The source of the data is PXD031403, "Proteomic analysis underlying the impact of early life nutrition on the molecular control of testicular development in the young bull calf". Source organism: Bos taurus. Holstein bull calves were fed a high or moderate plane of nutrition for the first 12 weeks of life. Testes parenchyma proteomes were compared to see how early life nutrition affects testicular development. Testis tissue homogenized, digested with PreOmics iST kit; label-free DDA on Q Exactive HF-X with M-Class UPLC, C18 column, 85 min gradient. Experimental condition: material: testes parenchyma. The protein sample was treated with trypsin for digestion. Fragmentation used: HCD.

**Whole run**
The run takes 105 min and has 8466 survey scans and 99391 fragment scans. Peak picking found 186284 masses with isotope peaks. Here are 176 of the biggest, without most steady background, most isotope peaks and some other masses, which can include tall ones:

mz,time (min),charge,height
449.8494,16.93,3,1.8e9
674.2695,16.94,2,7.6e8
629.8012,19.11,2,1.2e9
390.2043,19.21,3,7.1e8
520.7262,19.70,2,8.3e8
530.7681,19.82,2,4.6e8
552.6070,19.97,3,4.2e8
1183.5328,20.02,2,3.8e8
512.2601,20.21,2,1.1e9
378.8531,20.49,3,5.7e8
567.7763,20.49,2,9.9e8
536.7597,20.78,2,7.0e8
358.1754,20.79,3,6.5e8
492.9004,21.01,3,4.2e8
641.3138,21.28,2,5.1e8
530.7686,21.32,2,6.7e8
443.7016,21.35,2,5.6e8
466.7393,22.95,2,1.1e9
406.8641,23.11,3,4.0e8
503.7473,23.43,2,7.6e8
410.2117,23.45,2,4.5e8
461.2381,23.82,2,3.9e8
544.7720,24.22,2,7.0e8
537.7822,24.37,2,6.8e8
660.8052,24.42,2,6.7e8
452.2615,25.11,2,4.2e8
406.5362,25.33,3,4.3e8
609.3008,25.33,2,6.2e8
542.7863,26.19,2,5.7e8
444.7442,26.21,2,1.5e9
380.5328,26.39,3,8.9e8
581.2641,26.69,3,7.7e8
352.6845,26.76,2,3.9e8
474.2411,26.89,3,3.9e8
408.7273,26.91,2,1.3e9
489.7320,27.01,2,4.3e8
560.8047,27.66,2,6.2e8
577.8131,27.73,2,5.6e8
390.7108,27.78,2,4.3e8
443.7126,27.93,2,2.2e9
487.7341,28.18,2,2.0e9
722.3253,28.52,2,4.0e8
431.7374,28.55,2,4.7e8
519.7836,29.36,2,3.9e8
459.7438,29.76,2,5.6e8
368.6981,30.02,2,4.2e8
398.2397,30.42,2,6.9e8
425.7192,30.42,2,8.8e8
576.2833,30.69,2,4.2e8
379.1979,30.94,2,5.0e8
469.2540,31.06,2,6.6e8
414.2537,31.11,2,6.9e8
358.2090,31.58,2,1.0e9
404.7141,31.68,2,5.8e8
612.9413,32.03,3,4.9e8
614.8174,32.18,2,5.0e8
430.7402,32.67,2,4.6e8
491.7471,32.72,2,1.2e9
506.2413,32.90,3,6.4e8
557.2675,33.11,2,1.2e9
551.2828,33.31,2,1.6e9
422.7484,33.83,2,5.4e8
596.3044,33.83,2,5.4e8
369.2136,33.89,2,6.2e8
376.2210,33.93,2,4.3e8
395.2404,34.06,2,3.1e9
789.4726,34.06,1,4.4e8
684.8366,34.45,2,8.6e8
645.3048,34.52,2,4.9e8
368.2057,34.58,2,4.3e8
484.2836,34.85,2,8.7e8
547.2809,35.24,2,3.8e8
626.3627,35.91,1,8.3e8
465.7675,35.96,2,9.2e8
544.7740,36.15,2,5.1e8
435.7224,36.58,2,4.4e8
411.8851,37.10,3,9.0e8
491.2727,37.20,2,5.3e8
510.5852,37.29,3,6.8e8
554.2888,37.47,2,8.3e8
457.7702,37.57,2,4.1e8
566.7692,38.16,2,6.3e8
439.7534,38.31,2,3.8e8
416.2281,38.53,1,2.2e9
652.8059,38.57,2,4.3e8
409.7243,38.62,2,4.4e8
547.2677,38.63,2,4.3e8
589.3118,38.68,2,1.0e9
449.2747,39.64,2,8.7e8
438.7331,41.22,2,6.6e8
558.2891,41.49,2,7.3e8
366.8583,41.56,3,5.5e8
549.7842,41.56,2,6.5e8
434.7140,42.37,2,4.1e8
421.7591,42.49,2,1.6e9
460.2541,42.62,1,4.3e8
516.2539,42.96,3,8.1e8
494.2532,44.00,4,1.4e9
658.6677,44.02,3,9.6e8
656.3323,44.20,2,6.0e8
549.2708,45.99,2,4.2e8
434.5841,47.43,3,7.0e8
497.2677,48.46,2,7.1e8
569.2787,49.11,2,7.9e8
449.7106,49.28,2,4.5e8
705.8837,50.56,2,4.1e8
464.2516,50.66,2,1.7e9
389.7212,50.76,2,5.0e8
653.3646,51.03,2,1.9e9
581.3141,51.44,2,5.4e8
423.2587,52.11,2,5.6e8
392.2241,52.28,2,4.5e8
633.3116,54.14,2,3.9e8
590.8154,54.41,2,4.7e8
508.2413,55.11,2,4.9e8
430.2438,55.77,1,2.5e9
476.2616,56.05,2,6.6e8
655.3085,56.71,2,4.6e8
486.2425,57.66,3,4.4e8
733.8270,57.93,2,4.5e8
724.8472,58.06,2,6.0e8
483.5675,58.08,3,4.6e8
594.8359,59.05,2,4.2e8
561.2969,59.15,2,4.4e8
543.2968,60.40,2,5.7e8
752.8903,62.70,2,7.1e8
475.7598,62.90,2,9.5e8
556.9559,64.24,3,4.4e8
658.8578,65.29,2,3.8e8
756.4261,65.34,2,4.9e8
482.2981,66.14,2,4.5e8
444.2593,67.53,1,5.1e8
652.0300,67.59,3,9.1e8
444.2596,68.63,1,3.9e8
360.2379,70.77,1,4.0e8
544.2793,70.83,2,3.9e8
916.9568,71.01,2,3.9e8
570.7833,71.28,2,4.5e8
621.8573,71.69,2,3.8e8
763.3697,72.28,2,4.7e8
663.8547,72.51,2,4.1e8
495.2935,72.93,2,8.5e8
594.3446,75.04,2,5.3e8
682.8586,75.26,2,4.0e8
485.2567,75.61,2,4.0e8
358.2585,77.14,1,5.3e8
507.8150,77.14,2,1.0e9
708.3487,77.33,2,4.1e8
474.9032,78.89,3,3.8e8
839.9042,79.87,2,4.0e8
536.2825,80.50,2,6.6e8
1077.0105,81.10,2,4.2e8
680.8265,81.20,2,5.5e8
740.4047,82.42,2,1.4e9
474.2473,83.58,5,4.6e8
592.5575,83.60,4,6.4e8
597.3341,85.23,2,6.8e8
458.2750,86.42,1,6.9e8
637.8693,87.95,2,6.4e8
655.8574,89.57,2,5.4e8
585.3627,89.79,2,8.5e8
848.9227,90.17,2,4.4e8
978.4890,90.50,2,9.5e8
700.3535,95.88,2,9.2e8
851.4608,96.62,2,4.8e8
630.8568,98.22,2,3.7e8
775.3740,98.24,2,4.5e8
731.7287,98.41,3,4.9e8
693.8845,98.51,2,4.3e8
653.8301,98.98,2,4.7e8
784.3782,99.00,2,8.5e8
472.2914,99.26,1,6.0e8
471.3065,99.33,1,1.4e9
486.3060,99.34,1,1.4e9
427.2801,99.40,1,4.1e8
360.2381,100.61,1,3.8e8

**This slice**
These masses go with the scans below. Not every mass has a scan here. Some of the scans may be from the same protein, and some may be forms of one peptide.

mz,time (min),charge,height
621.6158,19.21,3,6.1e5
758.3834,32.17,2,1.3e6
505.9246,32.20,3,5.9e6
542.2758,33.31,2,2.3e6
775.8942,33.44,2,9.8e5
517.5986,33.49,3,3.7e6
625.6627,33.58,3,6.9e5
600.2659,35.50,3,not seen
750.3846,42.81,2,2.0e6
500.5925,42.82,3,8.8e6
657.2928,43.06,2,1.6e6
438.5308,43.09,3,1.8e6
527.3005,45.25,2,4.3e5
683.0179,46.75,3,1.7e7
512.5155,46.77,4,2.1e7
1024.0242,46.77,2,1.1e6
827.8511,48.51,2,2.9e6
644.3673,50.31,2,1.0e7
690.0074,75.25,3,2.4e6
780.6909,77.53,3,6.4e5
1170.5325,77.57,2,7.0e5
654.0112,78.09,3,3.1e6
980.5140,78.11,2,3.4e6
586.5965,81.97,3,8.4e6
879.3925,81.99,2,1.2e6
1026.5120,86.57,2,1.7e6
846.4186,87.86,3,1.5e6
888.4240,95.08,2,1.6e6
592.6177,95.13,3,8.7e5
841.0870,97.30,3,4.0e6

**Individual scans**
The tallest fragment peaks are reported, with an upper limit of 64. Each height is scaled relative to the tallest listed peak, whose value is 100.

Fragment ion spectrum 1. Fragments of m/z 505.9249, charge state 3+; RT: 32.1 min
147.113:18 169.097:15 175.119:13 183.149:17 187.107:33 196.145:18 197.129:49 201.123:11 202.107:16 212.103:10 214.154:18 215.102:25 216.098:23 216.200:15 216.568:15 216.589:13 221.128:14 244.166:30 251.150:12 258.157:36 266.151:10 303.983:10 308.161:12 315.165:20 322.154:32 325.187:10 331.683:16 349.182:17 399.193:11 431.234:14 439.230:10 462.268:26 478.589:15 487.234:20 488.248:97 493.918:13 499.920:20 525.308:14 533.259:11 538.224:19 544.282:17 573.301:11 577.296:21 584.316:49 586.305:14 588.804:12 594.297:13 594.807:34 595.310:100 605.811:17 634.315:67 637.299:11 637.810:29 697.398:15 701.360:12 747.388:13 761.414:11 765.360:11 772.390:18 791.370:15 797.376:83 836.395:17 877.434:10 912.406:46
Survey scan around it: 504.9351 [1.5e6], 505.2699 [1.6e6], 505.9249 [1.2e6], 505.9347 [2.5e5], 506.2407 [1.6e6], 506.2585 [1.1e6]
What each peak is: 175.119: y1+; 322.154: y2+; 538.224: y4+; 637.299: y5+; 765.360: y6+; 836.395: y7+; 487.234: y8++; 594.297: y10++; 637.810: y11++; 258.157: y2-CH4SO+; 573.301: y5-CH4SO+; 701.360: y6-CH4SO+; 605.811: y11-CH4SO++; 525.308: b5-H2O+; 331.683: b6-H2O++; 431.234: b8-H2O++; 588.804: b11-H2O++; 214.154: a2+; 499.920: prec-H2O+++
Candidates, best first:
#1 QISTLHAQVTDM[Oxidation]R [0.99]
Source protein: Myosin-9 (MYH9, F1MQ37)
Likely also present: VDYGDISSR (2+), giving 215.102: b2+; 349.182: y3+; 462.268: y4+; 577.296: y5+; 634.315: y6+; 797.376: y7+; 912.406: y8+

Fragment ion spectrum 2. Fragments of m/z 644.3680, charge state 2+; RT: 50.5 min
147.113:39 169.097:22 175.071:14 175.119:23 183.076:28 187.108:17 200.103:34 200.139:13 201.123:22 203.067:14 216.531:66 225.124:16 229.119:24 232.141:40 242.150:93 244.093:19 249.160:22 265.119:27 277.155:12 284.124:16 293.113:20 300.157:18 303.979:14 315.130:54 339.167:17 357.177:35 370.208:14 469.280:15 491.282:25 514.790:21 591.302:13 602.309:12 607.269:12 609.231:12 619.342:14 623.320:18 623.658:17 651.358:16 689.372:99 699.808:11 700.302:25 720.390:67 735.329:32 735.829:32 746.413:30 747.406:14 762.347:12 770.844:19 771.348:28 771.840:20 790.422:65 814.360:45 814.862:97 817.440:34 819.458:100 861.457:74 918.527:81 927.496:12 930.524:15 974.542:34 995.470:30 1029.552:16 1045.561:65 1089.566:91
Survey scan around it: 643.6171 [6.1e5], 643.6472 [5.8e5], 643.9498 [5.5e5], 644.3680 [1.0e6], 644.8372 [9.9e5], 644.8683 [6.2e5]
What each peak is: 147.113: y1+; 491.282: y5+; 619.342: y6+; 720.390: y7+; 819.458: y8+; 918.527: y9+; 242.150: b3+; 370.208: b4+; 469.280: b5+; 602.309: y6-NH3+; 1029.552: y10-NH3+; 514.790: y10-H2O++
Candidates, best first:
#1 GAIQVVTQGSSLK [0.99]
Source protein: D-3-phosphoglycerate dehydrogenase (PHGDH, Q5EAD2)

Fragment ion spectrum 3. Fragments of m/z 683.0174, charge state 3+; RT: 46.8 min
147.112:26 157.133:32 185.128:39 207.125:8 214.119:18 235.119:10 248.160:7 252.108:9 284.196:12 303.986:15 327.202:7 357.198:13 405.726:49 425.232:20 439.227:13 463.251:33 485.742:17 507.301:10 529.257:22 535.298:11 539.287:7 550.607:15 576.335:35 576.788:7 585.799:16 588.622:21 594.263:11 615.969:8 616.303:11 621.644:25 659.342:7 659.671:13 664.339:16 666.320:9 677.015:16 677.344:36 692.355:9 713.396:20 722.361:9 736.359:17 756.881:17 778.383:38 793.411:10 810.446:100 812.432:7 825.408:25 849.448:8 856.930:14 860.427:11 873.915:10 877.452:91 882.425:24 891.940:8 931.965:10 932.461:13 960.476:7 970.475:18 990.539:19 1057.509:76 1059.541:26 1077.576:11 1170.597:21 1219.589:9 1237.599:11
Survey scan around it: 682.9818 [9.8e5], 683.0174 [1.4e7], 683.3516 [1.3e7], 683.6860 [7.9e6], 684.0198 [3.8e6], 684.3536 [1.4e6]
What each peak is: 147.112: y1+; 248.160: y2+; 463.251: y5+; 576.335: y6+; 713.396: y7+; 357.198: y7++; 810.446: y8+; 405.726: y8++; 970.475: y9+; 485.742: y9++; 1057.509: y10+; 529.257: y10++; 1170.597: y11+; 585.799: y11++; 692.355: y13++; 756.881: y14++; 825.408: y15++; 882.425: y16++; 588.622: y16+++; 931.965: y17++; 621.644: y17+++; 659.342: y18+++; 185.128: b2+; 284.196: b3+; 535.298: b5+; 664.339: b6+; 778.383: b7+; 877.452: b8+; 439.227: b8++; 990.539: b9+; 1077.576: b10+; 539.287: b10++; 1237.599: b11+; 736.359: b13++; 856.930: b16++; 873.915: y16-NH3++; 860.427: b8-NH3+; 1219.589: b11-H2O+; 891.940: b17-NH3++; 157.133: a2+; 507.301: a5+; 677.015: prec-H2O+++; 677.344: prec-NH3+++; 207.125: internal PH-CO; 214.119: internal VN; 235.119: internal PH; 252.108: internal NH; 327.202: internal LVN; 659.671: y18+++ 13C; 932.461: y17++ 13C
Candidates, best first:
#1 ALVNHENVISC[Carbamidomethyl]PHLGASTK [0.99]
Source protein: D-3-phosphoglycerate dehydrogenase (PHGDH, Q5EAD2)

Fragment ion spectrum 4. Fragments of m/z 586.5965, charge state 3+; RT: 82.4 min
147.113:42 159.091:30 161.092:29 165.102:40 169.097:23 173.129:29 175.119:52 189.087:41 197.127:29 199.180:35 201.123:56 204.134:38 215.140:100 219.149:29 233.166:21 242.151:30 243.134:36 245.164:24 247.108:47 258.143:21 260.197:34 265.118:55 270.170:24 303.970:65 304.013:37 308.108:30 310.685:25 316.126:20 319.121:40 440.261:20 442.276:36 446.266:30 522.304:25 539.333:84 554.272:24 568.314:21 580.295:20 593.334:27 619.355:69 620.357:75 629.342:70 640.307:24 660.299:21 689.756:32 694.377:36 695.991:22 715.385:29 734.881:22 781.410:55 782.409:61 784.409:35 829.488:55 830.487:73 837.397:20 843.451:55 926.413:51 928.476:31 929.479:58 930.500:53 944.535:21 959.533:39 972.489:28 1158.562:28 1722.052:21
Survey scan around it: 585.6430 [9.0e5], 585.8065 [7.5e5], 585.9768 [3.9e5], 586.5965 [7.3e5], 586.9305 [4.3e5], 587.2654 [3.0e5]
What each peak is: 147.113: y1+; 204.134: y2+; 440.261: y4+; 568.314: y5+; 715.385: y6+; 843.451: y8+; 972.489: y9+; 1158.562: y10+; 265.118: a2+; 159.091: Imm-W
Candidates, best first:
#1 EYFC[Carbamidomethyl]WEGAFQHVGK [0.90]
Source protein: Elongation factor 1-gamma (EEF1G, Q3SZV3)

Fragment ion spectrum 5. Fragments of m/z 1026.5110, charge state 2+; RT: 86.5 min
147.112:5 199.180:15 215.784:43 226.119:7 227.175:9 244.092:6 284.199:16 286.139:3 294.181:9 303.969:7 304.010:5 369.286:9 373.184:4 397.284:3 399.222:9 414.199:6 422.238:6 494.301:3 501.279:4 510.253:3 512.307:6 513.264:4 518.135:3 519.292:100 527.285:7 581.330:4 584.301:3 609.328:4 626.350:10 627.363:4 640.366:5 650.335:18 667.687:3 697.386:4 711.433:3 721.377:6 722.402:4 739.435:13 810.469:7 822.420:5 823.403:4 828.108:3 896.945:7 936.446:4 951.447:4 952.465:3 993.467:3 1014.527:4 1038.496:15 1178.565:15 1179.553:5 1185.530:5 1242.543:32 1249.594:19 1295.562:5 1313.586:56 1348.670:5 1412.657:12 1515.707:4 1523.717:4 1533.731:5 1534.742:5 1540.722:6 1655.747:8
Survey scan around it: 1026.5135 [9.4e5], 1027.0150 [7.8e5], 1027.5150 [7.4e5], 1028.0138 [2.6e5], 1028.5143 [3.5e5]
What each peak is: 147.112: y1+; 294.181: y2+; 422.238: y4+; 519.292: y5+; 650.335: y6+; 721.377: y7+; 822.420: y8+; 951.447: y9+; 1038.496: y10+; 1185.530: y11+; 1242.543: y12+; 1313.586: y13+; 1412.657: y14+; 1540.722: y15+; 1655.747: y16+; 227.175: b2+; 284.199: b3+; 397.284: b4+; 512.307: b5+; 640.366: b6+; 739.435: b7+; 810.469: b8+; 1014.527: b10+; 1533.731: b15+; 1249.594: y13-CH4SO+; 1295.562: y13-H2O+; 494.301: b5-H2O+; 722.402: b7-NH3+; 1515.707: b15-H2O+; 199.180: a2+; 369.286: a4+; 226.119: internal PGA; 244.092: internal DQ; 286.139: internal GLD; 399.222: internal IGLD; 414.199: internal GLDQ; 1534.742: b15+ 13C
Candidates, best first:
#1 IIGLDQVAGM[Oxidation]SETAMPGAFK [0.99]
Source protein: Myosin-9 (MYH9, F1MQ37)

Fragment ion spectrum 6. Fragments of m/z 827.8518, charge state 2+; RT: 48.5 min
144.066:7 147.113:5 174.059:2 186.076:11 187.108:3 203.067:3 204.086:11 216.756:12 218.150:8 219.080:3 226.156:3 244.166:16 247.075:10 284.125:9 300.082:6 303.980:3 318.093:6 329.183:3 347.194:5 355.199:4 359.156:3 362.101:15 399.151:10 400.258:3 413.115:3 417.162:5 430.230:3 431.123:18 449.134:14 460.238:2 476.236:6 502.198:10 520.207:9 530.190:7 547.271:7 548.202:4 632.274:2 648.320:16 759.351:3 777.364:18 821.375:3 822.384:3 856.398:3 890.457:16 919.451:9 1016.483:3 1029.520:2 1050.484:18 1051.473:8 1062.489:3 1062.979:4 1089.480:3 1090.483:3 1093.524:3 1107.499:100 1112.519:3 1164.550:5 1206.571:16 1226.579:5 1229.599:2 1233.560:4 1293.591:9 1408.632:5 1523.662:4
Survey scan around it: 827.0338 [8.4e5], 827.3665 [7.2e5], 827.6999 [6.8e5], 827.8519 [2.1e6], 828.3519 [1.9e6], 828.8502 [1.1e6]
What each peak is: 147.113: y1+; 218.150: y2+; 347.194: y3+; 476.236: y4+; 547.271: y5+; 648.320: y6+; 777.364: y7+; 890.457: y8+; 1050.484: y9+; 1107.499: y10+; 1206.571: y11+; 1293.591: y12+; 1408.632: y13+; 1523.662: y14+; 247.075: b2+; 362.101: b3+; 449.134: b4+; 548.202: b5+; 329.183: y3-H2O+; 759.351: y7-H2O+; 1089.480: y10-H2O+; 1090.483: y10-NH3+; 431.123: b4-H2O+; 530.190: b5-H2O+; 219.080: a2+; 520.207: a5+; 187.108: internal SV; 203.067: internal DS; 300.082: internal DDS-H2O; 318.093: internal DDS; 359.156: internal DSVG; 417.162: internal DDSV
Candidates, best first:
#1 MDDSVGC[Carbamidomethyl]LETAEEAK [0.99]
Source protein: Myosin-9 (MYH9, F1MQ37)

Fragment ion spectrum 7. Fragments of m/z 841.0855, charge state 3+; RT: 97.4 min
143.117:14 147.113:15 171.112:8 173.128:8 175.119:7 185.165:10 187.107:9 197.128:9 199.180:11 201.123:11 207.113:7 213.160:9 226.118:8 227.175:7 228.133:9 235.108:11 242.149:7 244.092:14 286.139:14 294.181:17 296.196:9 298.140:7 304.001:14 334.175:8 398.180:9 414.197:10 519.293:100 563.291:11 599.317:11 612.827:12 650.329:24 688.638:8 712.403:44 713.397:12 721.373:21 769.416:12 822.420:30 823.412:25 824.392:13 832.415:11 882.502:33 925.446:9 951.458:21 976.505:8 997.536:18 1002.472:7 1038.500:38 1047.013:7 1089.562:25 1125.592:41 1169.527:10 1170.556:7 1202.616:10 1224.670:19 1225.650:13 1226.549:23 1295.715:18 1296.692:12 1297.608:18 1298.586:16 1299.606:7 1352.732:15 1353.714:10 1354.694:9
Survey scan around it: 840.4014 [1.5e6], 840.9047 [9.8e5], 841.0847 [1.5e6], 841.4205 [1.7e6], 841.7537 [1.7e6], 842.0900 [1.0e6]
Against scan 5, this peptide measures about 469.23 Da heavier. Recurring here: scan 5's y1+, y2+, y5+, y6+, y7+, y8+, y9+ and y10+.
What each peak is: 147.113: y1+; 294.181: y2+; 519.293: y5+; 650.329: y6+; 721.373: y7+; 822.420: y8+; 951.458: y9+; 1038.500: y10+; 1169.527: y11+; 1226.549: y12+; 1297.608: y13+; 599.317: b5+; 712.403: b6+; 769.416: b7+; 882.502: b8+; 997.536: b9+; 1125.592: b10+; 563.291: b10++; 1224.670: b11+; 612.827: b11++; 1295.715: b12+; 1352.732: b13+; 235.108: b4-NH3++; 187.107: a2+; 143.117: internal IG-CO; 171.112: internal IG; 199.180: internal II-CO; 226.118: internal PGA; 227.175: internal II; 228.133: internal QV; 244.092: internal DQ; 286.139: internal GLD; 414.197: internal GLDQ
Candidates, best first:
#1 DVDRIIGLDQVAGMSETAMPGAFK [0.99]
Source protein: Myosin-9 (MYH9, F1MQ37)

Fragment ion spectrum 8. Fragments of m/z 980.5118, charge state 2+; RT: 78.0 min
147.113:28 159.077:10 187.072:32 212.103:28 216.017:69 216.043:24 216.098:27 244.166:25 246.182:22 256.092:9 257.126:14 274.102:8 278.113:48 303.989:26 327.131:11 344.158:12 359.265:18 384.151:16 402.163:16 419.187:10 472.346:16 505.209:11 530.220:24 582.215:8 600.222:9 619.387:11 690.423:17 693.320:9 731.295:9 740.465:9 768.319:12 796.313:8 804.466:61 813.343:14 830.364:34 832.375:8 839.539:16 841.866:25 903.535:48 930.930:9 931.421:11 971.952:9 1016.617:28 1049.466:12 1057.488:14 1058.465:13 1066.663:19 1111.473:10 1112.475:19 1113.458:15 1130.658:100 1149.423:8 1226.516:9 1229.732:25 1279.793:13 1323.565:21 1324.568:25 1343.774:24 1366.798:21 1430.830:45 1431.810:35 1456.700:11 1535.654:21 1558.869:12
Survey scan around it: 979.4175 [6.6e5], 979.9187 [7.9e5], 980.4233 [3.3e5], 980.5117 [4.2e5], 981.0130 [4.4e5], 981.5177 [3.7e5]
What each peak is: 147.113: y1+; 246.182: y2+; 359.265: y3+; 472.346: y4+; 619.387: y5+; 690.423: y6+; 804.466: y7+; 903.535: y8+; 1016.617: y9+; 1130.658: y10+; 1229.732: y11+; 1343.774: y12+; 1558.869: y14+; 187.072: b2+; 274.102: b3+; 402.163: b4+; 530.220: b5+; 731.295: b7+; 830.364: b8+; 1057.488: b10+; 740.465: y7-CH4SO+; 839.539: y8-CH4SO+; 1066.663: y10-CH4SO+; 1366.798: y13-CH4SO+; 256.092: b3-H2O+; 384.151: b4-H2O+; 600.222: b6-NH3+; 813.343: b8-NH3+; 159.077: a2+; 216.098: internal SQ; 257.126: internal QQ; 344.158: internal SQQ
Candidates, best first:
#1 DASQQSNVNLVNAM[Oxidation]LLVK [0.99]
Source protein: D-3-phosphoglycerate dehydrogenase (PHGDH, Q5EAD2)

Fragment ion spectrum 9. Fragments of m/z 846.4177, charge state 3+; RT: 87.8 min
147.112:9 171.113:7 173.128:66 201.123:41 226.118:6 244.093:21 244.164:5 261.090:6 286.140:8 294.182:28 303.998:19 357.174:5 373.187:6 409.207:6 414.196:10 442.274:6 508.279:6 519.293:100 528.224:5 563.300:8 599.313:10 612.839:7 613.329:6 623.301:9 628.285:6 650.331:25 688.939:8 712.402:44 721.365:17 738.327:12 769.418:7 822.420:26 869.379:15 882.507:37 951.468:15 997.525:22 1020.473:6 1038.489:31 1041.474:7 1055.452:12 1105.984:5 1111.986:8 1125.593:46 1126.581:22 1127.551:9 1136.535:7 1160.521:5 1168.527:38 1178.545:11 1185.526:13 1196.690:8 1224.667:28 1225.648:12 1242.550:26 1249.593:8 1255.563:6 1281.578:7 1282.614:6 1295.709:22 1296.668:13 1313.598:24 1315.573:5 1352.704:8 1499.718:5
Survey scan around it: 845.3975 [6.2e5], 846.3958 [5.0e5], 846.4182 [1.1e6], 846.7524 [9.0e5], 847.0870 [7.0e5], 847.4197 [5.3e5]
Compared with scan 7, the neutral mass is about 16.00 Da heavier. Recurring here: scan 7's y1+, y2+, y5+, y6+, y7+, y8+, y9+ and y10+. Shifted by that mass: that scan's y11+ to 1185.526, y12+ to 1242.550, y13+ to 1313.598.
What each peak is: 147.112: y1+; 294.182: y2+; 519.293: y5+; 650.331: y6+; 721.365: y7+; 822.420: y8+; 951.468: y9+; 1038.489: y10+; 1185.526: y11+; 1242.550: y12+; 1313.598: y13+; 599.313: b5+; 712.402: b6+; 769.418: b7+; 882.507: b8+; 997.525: b9+; 1125.593: b10+; 563.300: b10++; 1224.667: b11+; 612.839: b11++; 1295.709: b12+; 1352.704: b13+; 1020.473: y10-H2O+; 1178.545: y12-CH4SO+; 1249.593: y13-CH4SO+; 171.113: internal IG; 226.118: internal PGA; 244.093: internal DQ; 286.140: internal GLD; 357.174: internal LDQ; 373.187: internal PGAF; 414.196: internal GLDQ
Candidates, best first:
#1 DVDRIIGLDQVAGM[Oxidation]SETAMPGAFK [0.99]
Source protein: Myosin-9 (MYH9, F1MQ37)
Likely also present: TVLSANADHM[Oxidation]AQIEGLMDDVDFK (3+), giving 201.123: b2+; 409.207: y3+; 508.279: y4+; 623.301: y5+; 738.327: y6+; 1168.527: y10+

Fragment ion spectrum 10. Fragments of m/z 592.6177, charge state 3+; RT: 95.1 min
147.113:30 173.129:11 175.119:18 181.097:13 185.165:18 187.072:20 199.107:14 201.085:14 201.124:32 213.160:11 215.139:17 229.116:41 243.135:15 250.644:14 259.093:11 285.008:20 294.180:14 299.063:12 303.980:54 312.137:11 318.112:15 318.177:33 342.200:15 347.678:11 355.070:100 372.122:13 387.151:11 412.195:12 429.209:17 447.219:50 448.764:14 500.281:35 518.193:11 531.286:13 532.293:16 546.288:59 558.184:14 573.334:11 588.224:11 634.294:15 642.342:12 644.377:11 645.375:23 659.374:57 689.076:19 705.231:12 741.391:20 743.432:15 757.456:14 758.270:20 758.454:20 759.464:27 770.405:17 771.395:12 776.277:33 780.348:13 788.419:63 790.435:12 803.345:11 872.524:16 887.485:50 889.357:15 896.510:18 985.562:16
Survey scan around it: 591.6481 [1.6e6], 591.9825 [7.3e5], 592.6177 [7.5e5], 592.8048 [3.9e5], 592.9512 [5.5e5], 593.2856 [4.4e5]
What each peak is: 147.113: y1+; 318.177: y3+; 447.219: y4+; 546.288: y5+; 659.374: y6+; 788.419: y7+; 887.485: y8+; 259.093: b2+; 705.231: b6+; 776.277: b7+; 889.357: b8+; 429.209: y4-H2O+; 642.342: y6-NH3+; 770.405: y7-H2O+; 771.395: y7-NH3+; 372.122: b3-H2O+; 558.184: b5-H2O+; 758.270: b7-H2O+; 318.112: internal EMG; 342.200: internal IVE; 387.151: internal GEEA
Candidates, best first:
#1 EEMGEEAIVELVENGK [0.99]
Source protein: Myosin-9 (MYH9, F1MQ37)

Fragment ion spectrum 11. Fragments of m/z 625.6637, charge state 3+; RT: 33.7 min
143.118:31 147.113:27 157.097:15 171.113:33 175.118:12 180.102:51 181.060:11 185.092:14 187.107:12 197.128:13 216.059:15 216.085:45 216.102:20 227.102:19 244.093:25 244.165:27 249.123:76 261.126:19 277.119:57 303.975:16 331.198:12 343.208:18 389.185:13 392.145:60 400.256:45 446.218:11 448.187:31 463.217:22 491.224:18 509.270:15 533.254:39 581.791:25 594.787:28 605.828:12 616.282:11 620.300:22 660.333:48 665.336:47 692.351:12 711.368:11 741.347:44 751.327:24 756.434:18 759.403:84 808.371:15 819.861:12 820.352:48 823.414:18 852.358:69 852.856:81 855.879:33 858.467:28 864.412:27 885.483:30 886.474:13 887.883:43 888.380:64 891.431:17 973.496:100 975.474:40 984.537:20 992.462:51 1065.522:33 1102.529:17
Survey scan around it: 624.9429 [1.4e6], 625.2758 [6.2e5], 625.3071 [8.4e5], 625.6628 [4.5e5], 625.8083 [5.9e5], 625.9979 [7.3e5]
What each peak is: 175.118: y1+; 343.208: y3+; 756.434: y7+; 885.483: y8+; 984.537: y9+; 605.828: y11++; 711.368: y13++; 665.336: b6+; 891.431: b8+; 446.218: b8++
Candidates, best first:
#1 ARPEPNPEVEGDLKPAR [0.90]
Source protein: NADH dehydrogenase [ubiquinone] 1 alpha subcomplex subunit 8 (NDUFA8, P42029)

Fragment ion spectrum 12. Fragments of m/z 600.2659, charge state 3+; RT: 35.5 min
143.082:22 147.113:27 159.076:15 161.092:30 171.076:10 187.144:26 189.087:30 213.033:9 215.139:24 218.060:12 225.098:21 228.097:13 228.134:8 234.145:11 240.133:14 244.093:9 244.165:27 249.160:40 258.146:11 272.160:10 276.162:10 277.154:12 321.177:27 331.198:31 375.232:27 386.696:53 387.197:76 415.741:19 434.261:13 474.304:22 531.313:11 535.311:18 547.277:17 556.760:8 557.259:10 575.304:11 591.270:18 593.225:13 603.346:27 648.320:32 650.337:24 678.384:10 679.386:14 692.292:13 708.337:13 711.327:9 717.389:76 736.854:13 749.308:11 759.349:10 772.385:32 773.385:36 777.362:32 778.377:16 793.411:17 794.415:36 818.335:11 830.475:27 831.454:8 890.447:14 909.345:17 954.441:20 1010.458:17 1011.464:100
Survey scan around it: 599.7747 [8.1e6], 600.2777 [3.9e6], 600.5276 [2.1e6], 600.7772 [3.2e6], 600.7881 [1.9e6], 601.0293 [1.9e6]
Compared with scan 6, this peptide measures about 144.09 Da heavier. Shared peaks include that scan's y1+, y5+, y6+, y7+ and y8+. Moved by the same mass: scan 6's b4+ to 593.225 (b5+ here), b5+ to 692.292 (b6+ here).
What each peak is: 147.113: y1+; 547.277: y5+; 648.320: y6+; 777.362: y7+; 890.447: y8+; 593.225: b5+; 692.292: b6+; 749.308: b7+; 909.345: b8+; 759.349: y7-H2O+; 818.335: b15-NH3++
Candidates, best first:
#1 KM[Oxidation]DDSVGC[Carbamidomethyl]LETAEEAK [0.90]
Source protein: Myosin-9 (MYH9, F1MQ37)
Likely also present: STGC[Carbamidomethyl]DFTVSPK (2+), giving 189.087: b2+; 244.165: y2+; 331.198: y3+; 531.313: y5+; 678.384: y6+; 793.411: y7+; 1010.458: y9+

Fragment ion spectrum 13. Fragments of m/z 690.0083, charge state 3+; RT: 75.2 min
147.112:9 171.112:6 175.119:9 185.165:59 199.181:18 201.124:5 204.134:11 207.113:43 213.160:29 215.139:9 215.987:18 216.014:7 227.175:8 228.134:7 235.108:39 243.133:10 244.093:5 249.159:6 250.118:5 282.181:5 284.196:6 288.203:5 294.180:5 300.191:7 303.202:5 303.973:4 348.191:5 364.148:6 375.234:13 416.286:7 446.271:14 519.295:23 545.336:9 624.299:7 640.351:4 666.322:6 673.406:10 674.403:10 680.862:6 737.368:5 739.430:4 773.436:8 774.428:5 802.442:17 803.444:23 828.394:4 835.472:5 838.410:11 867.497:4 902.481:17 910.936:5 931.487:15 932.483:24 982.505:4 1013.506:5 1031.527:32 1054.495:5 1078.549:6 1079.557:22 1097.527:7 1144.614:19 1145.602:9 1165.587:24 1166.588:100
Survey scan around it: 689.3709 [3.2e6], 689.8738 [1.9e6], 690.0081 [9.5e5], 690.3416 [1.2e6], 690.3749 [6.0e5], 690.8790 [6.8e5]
Against scan 5, the neutral mass is about 16.00 Da heavier. Shared peaks include that scan's b2+, b3+, b7+, y1+, y2+ and y5+. Shifted by that mass: that scan's y6+ to 666.322, y7+ to 737.368, y8+ to 838.410, y10+ to 1054.495.
What each peak is: 147.112: y1+; 294.180: y2+; 519.295: y5+; 666.322: y6+; 737.368: y7+; 838.410: y8+; 1054.495: y10+; 227.175: b2+; 284.196: b3+; 739.430: b7+; 867.497: b9+; 348.191: y3-NH3+; 199.181: a2+
Candidates, best first:
#1 IIGLDQVAGM[Oxidation]SETAM[Oxidation]PGAFK [0.90]
Source protein: Myosin-9 (MYH9, F1MQ37)
Likely also present: VISFEEQVASIR (2+), giving 175.119: y1+; 213.160: b2+; 288.203: y2+; 300.191: b3+; 375.234: y3+; 446.271: y4+; 545.336: y5+; 802.442: y7+; 931.487: y8+; 1078.549: y9+; 1165.587: y10+

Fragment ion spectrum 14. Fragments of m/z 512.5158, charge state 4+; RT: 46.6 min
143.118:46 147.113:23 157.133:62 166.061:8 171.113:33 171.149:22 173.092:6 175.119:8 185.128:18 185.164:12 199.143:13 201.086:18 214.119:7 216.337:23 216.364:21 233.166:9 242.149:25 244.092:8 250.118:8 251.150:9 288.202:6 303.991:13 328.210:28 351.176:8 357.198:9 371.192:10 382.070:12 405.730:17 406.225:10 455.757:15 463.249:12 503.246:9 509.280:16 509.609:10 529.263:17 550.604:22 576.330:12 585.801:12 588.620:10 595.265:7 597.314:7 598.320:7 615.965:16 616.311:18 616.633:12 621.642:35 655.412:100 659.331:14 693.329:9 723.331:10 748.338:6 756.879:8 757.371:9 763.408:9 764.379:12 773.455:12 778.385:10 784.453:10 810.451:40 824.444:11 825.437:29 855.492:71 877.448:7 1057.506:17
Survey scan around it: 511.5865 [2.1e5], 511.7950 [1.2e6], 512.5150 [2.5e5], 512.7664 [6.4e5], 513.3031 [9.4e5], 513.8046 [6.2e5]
The same neutral mass as scan 3, at another charge and at about the same time. Recurring here: that scan's y8++, y10+, y10++, y11++, y14++, y16+++, y17+++ and y18+++.
What each peak is: 147.113: y1+; 406.225: y4+; 463.249: y5+; 576.330: y6+; 357.198: y7++; 810.451: y8+; 405.730: y8++; 1057.506: y10+; 529.263: y10++; 585.801: y11++; 756.879: y14++; 550.604: y15+++; 588.620: y16+++; 621.642: y17+++; 659.331: y18+++; 185.128: b2+; 778.385: b7+; 877.448: b8+; 157.133: a2+; 351.176: internal VNH
Candidates, best first:
#1 ALVNHENVISC[Carbamidomethyl]PHLGASTK [0.99]
Source protein: D-3-phosphoglycerate dehydrogenase (PHGDH, Q5EAD2)
Likely also present: AVAEPGIQLK (2+), giving 171.113: b2+; 242.149: b3+; 371.192: b4+; 655.412: y6+; 784.453: y7+; 855.492: y8+

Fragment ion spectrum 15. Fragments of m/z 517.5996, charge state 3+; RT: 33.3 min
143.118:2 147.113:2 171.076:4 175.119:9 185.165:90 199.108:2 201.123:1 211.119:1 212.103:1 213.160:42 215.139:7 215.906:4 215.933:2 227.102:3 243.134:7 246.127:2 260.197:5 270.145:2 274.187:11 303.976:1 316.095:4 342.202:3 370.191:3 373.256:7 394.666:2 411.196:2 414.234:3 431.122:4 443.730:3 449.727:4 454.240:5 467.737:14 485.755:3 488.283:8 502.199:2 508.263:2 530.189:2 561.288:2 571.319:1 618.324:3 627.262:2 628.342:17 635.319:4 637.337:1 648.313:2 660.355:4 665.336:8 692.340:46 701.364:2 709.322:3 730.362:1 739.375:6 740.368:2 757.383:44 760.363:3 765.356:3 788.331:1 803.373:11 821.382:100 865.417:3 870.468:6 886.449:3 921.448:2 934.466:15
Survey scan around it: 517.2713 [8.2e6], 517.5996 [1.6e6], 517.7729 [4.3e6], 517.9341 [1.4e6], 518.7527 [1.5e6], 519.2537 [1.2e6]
Compared with scan 11, the neutral mass is about 324.19 Da lighter. Recurring here: scan 11's b6+. Shifted by that mass, divided by the ion's charge: that scan's y8+ to 561.288 (y5+ here), y9+ to 660.355 (y6+ here), y11++ to 443.730 (y8++ here).
What each peak is: 147.113: y1+; 260.197: y2+; 561.288: y5+; 660.355: y6+; 886.449: y8+; 443.730: y8++; 740.368: y13++; 454.240: b4+; 665.336: b6+; 414.234: y4-H2O+; 211.119: b2-NH3+; 648.313: b6-NH3+; 637.337: a6+
Candidates, best first:
#1 ARPEPNPEVEGDLK [0.90]
Source protein: NADH dehydrogenase [ubiquinone] 1 alpha subcomplex subunit 8 (NDUFA8, P42029)

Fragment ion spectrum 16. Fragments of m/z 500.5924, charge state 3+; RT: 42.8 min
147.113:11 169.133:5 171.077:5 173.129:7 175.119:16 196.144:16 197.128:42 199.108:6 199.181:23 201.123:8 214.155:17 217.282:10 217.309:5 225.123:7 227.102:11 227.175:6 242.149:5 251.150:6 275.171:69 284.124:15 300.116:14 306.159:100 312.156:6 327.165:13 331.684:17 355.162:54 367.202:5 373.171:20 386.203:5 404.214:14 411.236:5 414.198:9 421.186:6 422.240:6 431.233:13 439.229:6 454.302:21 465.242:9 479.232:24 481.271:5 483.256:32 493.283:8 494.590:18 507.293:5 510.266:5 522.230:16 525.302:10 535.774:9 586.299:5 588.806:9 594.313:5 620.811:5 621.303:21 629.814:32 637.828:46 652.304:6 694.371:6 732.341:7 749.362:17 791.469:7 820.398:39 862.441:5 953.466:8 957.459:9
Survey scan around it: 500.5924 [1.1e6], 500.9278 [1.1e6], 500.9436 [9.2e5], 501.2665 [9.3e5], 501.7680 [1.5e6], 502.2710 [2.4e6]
Compared with scan 1, this peptide measures about 16.00 Da lighter. Recurring here: scan 1's y1+. Moved by the same mass: that scan's y2+ to 306.159, y4+ to 522.230, y5+ to 621.303, y6+ to 749.362, y7+ to 820.398.
What each peak is: 175.119: y1+; 306.159: y2+; 421.186: y3+; 522.230: y4+; 621.303: y5+; 749.362: y6+; 820.398: y7+; 957.459: y8+; 479.232: y8++; 535.774: y9++; 586.299: y10++; 629.814: y11++; 242.149: b2+; 732.341: y6-NH3+; 620.811: y11-H2O++; 225.123: b2-NH3+; 312.156: b3-NH3+; 525.302: b5-H2O+; 331.684: b6-H2O++; 367.202: b7-H2O++; 862.441: b8-NH3+; 431.233: b8-H2O++; 588.806: b11-H2O++; 214.155: a2+; 494.590: prec-H2O+++; 173.129: internal IS-CO; 201.123: internal IS; 251.150: internal LH; 439.229: internal STLH
Candidates, best first:
#1 QISTLHAQVTDMR [0.99]
Source protein: Myosin-9 (MYH9, F1MQ37)

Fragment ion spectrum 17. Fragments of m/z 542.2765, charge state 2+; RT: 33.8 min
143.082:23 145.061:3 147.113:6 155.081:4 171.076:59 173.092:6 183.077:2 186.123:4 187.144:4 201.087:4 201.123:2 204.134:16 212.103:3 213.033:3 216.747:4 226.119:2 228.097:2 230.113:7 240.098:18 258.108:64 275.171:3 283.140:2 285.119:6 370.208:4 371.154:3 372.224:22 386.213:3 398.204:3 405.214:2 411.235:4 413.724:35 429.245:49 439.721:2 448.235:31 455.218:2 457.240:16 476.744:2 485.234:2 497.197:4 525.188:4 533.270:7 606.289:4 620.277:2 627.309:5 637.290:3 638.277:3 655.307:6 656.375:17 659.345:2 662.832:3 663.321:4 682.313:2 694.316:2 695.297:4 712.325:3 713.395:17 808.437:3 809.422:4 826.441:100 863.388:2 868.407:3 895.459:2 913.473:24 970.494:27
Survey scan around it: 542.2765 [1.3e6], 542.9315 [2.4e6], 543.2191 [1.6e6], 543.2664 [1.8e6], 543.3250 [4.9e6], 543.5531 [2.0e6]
What each peak is: 147.113: y1+; 204.134: y2+; 275.171: y3+; 372.224: y4+; 429.245: y5+; 226.119: b2+; 655.307: b6+; 712.325: b7+; 186.123: y2-H2O+; 627.309: y7-H2O+; 637.290: b6-H2O+; 638.277: b6-NH3+; 694.316: b7-H2O+; 695.297: b7-NH3+; 863.388: b9-NH3+; 533.270: prec-H2O++
Candidates, best first:
#1 QPNVESGPAGK [0.99]
Source protein: Paralemmin 3 (PALM3, A0A3Q1LZW1)

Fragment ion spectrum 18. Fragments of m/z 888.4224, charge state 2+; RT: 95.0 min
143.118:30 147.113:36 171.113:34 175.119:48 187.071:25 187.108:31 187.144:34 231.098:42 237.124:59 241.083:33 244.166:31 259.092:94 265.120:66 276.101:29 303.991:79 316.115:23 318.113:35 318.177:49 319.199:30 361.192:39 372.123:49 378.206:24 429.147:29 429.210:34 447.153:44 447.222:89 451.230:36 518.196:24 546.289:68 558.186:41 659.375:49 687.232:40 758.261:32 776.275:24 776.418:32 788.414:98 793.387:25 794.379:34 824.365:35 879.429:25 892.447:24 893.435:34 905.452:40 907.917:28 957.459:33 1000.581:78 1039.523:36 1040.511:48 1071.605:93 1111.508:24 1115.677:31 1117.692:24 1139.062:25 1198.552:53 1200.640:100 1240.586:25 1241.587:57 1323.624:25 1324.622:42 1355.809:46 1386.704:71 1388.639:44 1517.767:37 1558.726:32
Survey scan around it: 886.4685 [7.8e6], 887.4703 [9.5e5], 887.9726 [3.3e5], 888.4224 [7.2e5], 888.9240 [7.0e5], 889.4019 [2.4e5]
The same neutral mass as scan 10, at another charge and at about the same time. Shared peaks include that scan's b2+, b7+, y1+, y3+, y4+, y5+, y6+ and y7+.
What each peak is: 147.113: y1+; 318.177: y3+; 447.222: y4+; 546.289: y5+; 659.375: y6+; 788.414: y7+; 1000.581: y9+; 1071.605: y10+; 1200.640: y11+; 1386.704: y13+; 1517.767: y14+; 259.092: b2+; 447.153: b4+; 776.275: b7+; 187.108: y2-NH3+; 429.210: y4-H2O+; 241.083: b2-H2O+; 372.123: b3-H2O+; 429.147: b4-H2O+; 558.186: b5-H2O+; 687.232: b6-H2O+; 758.261: b7-H2O+; 231.098: a2+; 879.429: prec-H2O++; 187.071: internal GE; 316.115: internal GEE; 318.113: internal EMG
Candidates, best first:
#1 EEMGEEAIVELVENGK [0.99]
Source protein: Myosin-9 (MYH9, F1MQ37)

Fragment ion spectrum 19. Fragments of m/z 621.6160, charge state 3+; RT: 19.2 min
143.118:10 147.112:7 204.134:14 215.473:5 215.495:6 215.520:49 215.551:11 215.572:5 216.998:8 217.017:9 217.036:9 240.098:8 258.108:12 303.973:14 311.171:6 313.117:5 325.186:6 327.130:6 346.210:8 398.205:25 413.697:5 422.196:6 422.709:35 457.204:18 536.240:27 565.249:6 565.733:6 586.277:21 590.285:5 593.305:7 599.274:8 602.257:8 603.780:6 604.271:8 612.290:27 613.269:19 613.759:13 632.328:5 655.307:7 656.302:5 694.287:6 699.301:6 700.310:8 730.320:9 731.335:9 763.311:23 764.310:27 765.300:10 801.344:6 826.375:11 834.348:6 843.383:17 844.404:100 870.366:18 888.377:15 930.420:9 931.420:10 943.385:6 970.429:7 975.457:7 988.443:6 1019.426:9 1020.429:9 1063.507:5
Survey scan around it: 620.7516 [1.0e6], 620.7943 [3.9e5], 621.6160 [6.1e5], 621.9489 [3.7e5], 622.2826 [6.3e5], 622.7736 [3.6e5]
What each peak is: 147.112: y1+; 346.210: y3+; 632.328: y6+; 844.404: y8+; 422.709: y8++; 975.457: y9+; 602.257: b5+; 730.320: b6+; 801.344: b7+; 888.377: b8+; 1019.426: b9+; 870.366: b8-H2O+; 327.130: internal PDN; 1020.429: b9+ 13C
Candidates, best first:
#1 ERNSDQASMPDNTAAQK [0.99]
Source protein: Myosin-9 (MYH9, F1MQ37)

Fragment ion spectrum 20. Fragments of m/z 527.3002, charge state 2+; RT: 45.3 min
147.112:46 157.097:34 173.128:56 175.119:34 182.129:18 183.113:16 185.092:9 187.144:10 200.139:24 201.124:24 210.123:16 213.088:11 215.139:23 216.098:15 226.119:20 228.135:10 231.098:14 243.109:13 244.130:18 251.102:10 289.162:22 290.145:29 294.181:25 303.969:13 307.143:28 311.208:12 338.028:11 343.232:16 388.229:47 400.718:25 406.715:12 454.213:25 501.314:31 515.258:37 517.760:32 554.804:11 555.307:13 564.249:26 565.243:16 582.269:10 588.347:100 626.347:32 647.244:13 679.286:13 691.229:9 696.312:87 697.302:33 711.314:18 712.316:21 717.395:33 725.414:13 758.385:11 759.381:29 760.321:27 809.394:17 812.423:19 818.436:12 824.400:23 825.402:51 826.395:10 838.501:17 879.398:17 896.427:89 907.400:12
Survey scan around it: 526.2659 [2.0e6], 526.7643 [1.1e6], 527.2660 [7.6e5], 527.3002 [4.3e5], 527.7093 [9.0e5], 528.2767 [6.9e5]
What each peak is: 147.112: y1+; 343.232: y3+; 626.347: y6+; 725.414: y7+; 838.501: y8+; 216.098: b2+
Candidates, best first:
#1 NTIVPADPVK [0.90]
Source protein: DNA annealing helicase and endonuclease ZRANB3 (ZRANB3, E1BB03)

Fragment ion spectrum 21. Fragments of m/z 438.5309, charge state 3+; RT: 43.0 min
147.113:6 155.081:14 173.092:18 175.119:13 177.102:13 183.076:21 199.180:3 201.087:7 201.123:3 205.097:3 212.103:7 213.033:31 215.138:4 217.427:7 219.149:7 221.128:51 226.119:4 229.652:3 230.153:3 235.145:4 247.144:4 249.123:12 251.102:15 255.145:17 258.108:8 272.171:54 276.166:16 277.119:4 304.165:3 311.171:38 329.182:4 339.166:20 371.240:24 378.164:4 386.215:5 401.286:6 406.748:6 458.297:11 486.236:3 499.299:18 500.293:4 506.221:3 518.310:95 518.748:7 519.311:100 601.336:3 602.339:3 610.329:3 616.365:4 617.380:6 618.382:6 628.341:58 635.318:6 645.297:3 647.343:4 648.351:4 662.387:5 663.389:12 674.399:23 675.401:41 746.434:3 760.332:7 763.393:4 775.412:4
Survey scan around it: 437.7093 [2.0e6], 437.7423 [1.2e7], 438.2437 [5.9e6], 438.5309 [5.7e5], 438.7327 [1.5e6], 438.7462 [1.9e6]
What each peak is: 175.119: y1+; 276.166: y2+; 506.221: y4+; 251.102: a2+
Candidates, best first:
#1 DYMRELDDTR [0.90]
Source protein: Myosin-9 (MYH9, F1MQ37)
Likely also present: EAGVFVPR (2+), giving 201.087: b2+; 258.108: b3+; 272.171: y2+; 371.240: y3+; 518.310: y4+; 617.380: y5+; 674.399: y6+

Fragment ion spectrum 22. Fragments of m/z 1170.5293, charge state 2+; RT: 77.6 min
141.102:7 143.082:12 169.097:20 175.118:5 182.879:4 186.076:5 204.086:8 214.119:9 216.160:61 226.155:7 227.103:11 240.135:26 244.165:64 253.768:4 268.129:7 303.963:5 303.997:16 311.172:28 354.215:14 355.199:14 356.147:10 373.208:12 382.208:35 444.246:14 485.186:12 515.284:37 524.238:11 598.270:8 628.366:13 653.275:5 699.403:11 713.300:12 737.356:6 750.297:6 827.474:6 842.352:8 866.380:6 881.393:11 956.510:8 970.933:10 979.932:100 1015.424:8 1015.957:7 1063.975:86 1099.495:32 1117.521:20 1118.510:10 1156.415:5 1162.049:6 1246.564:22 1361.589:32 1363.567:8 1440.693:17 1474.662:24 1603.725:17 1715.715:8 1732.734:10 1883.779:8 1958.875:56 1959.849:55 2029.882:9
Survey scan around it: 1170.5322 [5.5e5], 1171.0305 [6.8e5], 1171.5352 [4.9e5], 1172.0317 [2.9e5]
What each peak is: 244.165: y2+; 373.208: y3+; 444.246: y4+; 515.284: y5+; 628.366: y6+; 699.403: y7+; 1117.521: y10+; 1246.564: y11+; 1361.589: y12+; 1474.662: y13+; 1603.725: y14+; 979.932: y17++; 2029.882: y18+; 1063.975: y19++; 1099.495: y20++; 143.082: b2+; 214.119: b3+; 311.172: b4+; 382.208: b5+; 226.155: y2-H2O+; 355.199: y3-H2O+; 970.933: y17-H2O++; 354.215: a5+; 141.102: internal AP-CO; 169.097: internal AP; 227.103: internal PE; 240.135: internal AAP; 356.147: internal PEE; 485.186: internal PEEE; 524.238: internal PAPEE; 598.270: internal PEEEL; 653.275: internal PAPEEE; 713.300: internal PEEELD
Candidates, best first:
#1 AAAPAPEEELDEC[Carbamidomethyl]EQ[Deamidated]ALAAEPK [0.90]
Source protein: Elongation factor 1-gamma (EEF1G, Q3SZV3)

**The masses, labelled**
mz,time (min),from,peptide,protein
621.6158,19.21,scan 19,ERNSDQASMPDNTAAQK,MYH9
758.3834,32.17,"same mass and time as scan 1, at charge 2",QISTLHAQVTDM[Oxidation]R,MYH9
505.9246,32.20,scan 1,QISTLHAQVTDM[Oxidation]R,MYH9
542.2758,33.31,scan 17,QPNVESGPAGK,PALM3
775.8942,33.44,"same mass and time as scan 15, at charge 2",ARPEPNPEVEGDLK,NDUFA8
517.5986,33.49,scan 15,ARPEPNPEVEGDLK,NDUFA8
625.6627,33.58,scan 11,ARPEPNPEVEGDLKPAR,NDUFA8
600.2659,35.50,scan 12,KM[Oxidation]DDSVGC[Carbamidomethyl]LETAEEAK,MYH9
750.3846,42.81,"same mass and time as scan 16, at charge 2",QISTLHAQVTDMR,MYH9
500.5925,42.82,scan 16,QISTLHAQVTDMR,MYH9
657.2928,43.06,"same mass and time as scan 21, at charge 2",DYMRELDDTR,MYH9
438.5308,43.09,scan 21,DYMRELDDTR,MYH9
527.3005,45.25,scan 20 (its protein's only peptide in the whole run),NTIVPADPVK,ZRANB3 (rests on one peptide)
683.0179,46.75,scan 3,ALVNHENVISC[Carbamidomethyl]PHLGASTK,PHGDH
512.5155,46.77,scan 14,ALVNHENVISC[Carbamidomethyl]PHLGASTK,PHGDH
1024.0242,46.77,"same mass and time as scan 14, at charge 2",ALVNHENVISC[Carbamidomethyl]PHLGASTK,PHGDH
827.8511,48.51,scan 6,MDDSVGC[Carbamidomethyl]LETAEEAK,MYH9
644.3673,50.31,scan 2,GAIQVVTQGSSLK,PHGDH
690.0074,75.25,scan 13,IIGLDQVAGM[Oxidation]SETAM[Oxidation]PGAFK,MYH9
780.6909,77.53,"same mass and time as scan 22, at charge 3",AAAPAPEEELDEC[Carbamidomethyl]EQ[Deamidated]ALAAEPK,EEF1G
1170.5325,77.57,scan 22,AAAPAPEEELDEC[Carbamidomethyl]EQ[Deamidated]ALAAEPK,EEF1G
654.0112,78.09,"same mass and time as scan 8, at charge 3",DASQQSNVNLVNAM[Oxidation]LLVK,PHGDH
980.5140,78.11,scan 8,DASQQSNVNLVNAM[Oxidation]LLVK,PHGDH
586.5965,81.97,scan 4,EYFC[Carbamidomethyl]WEGAFQHVGK,EEF1G
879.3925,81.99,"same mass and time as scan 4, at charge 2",EYFC[Carbamidomethyl]WEGAFQHVGK,EEF1G
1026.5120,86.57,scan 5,IIGLDQVAGM[Oxidation]SETAMPGAFK,MYH9
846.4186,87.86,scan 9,DVDRIIGLDQVAGM[Oxidation]SETAMPGAFK,MYH9
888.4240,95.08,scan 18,EEMGEEAIVELVENGK,MYH9
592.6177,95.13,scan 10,EEMGEEAIVELVENGK,MYH9
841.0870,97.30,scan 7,DVDRIIGLDQVAGMSETAMPGAFK,MYH9

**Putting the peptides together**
- Scans 1, 5, 6, 7, 9, 10, 12, 13, 16, 18, 19 and 21: 8 peptides of Myosin-9 (MYH9, F1MQ37). These scans cover residues 48-63, 357-373, 614-637, 1358-1370, 1372-1387 and 1649-1658 of its 1965 residues.
- Scans 2, 3, 8 and 14: 3 peptides of D-3-phosphoglycerate dehydrogenase (PHGDH, Q5EAD2). These scans cover residues 271-289, 352-364 and 381-398 of its 533 residues.
- Scans 4 and 22: 2 peptides of Elongation factor 1-gamma (EEF1G, Q3SZV3). These scans cover residues 257-278 and 418-431 of its 440 residues.
- Scans 11 and 15: 2 peptides of NADH dehydrogenase [ubiquinone] 1 alpha subcomplex subunit 8 (NDUFA8, P42029). These scans cover residues 146-162 of its 172 residues.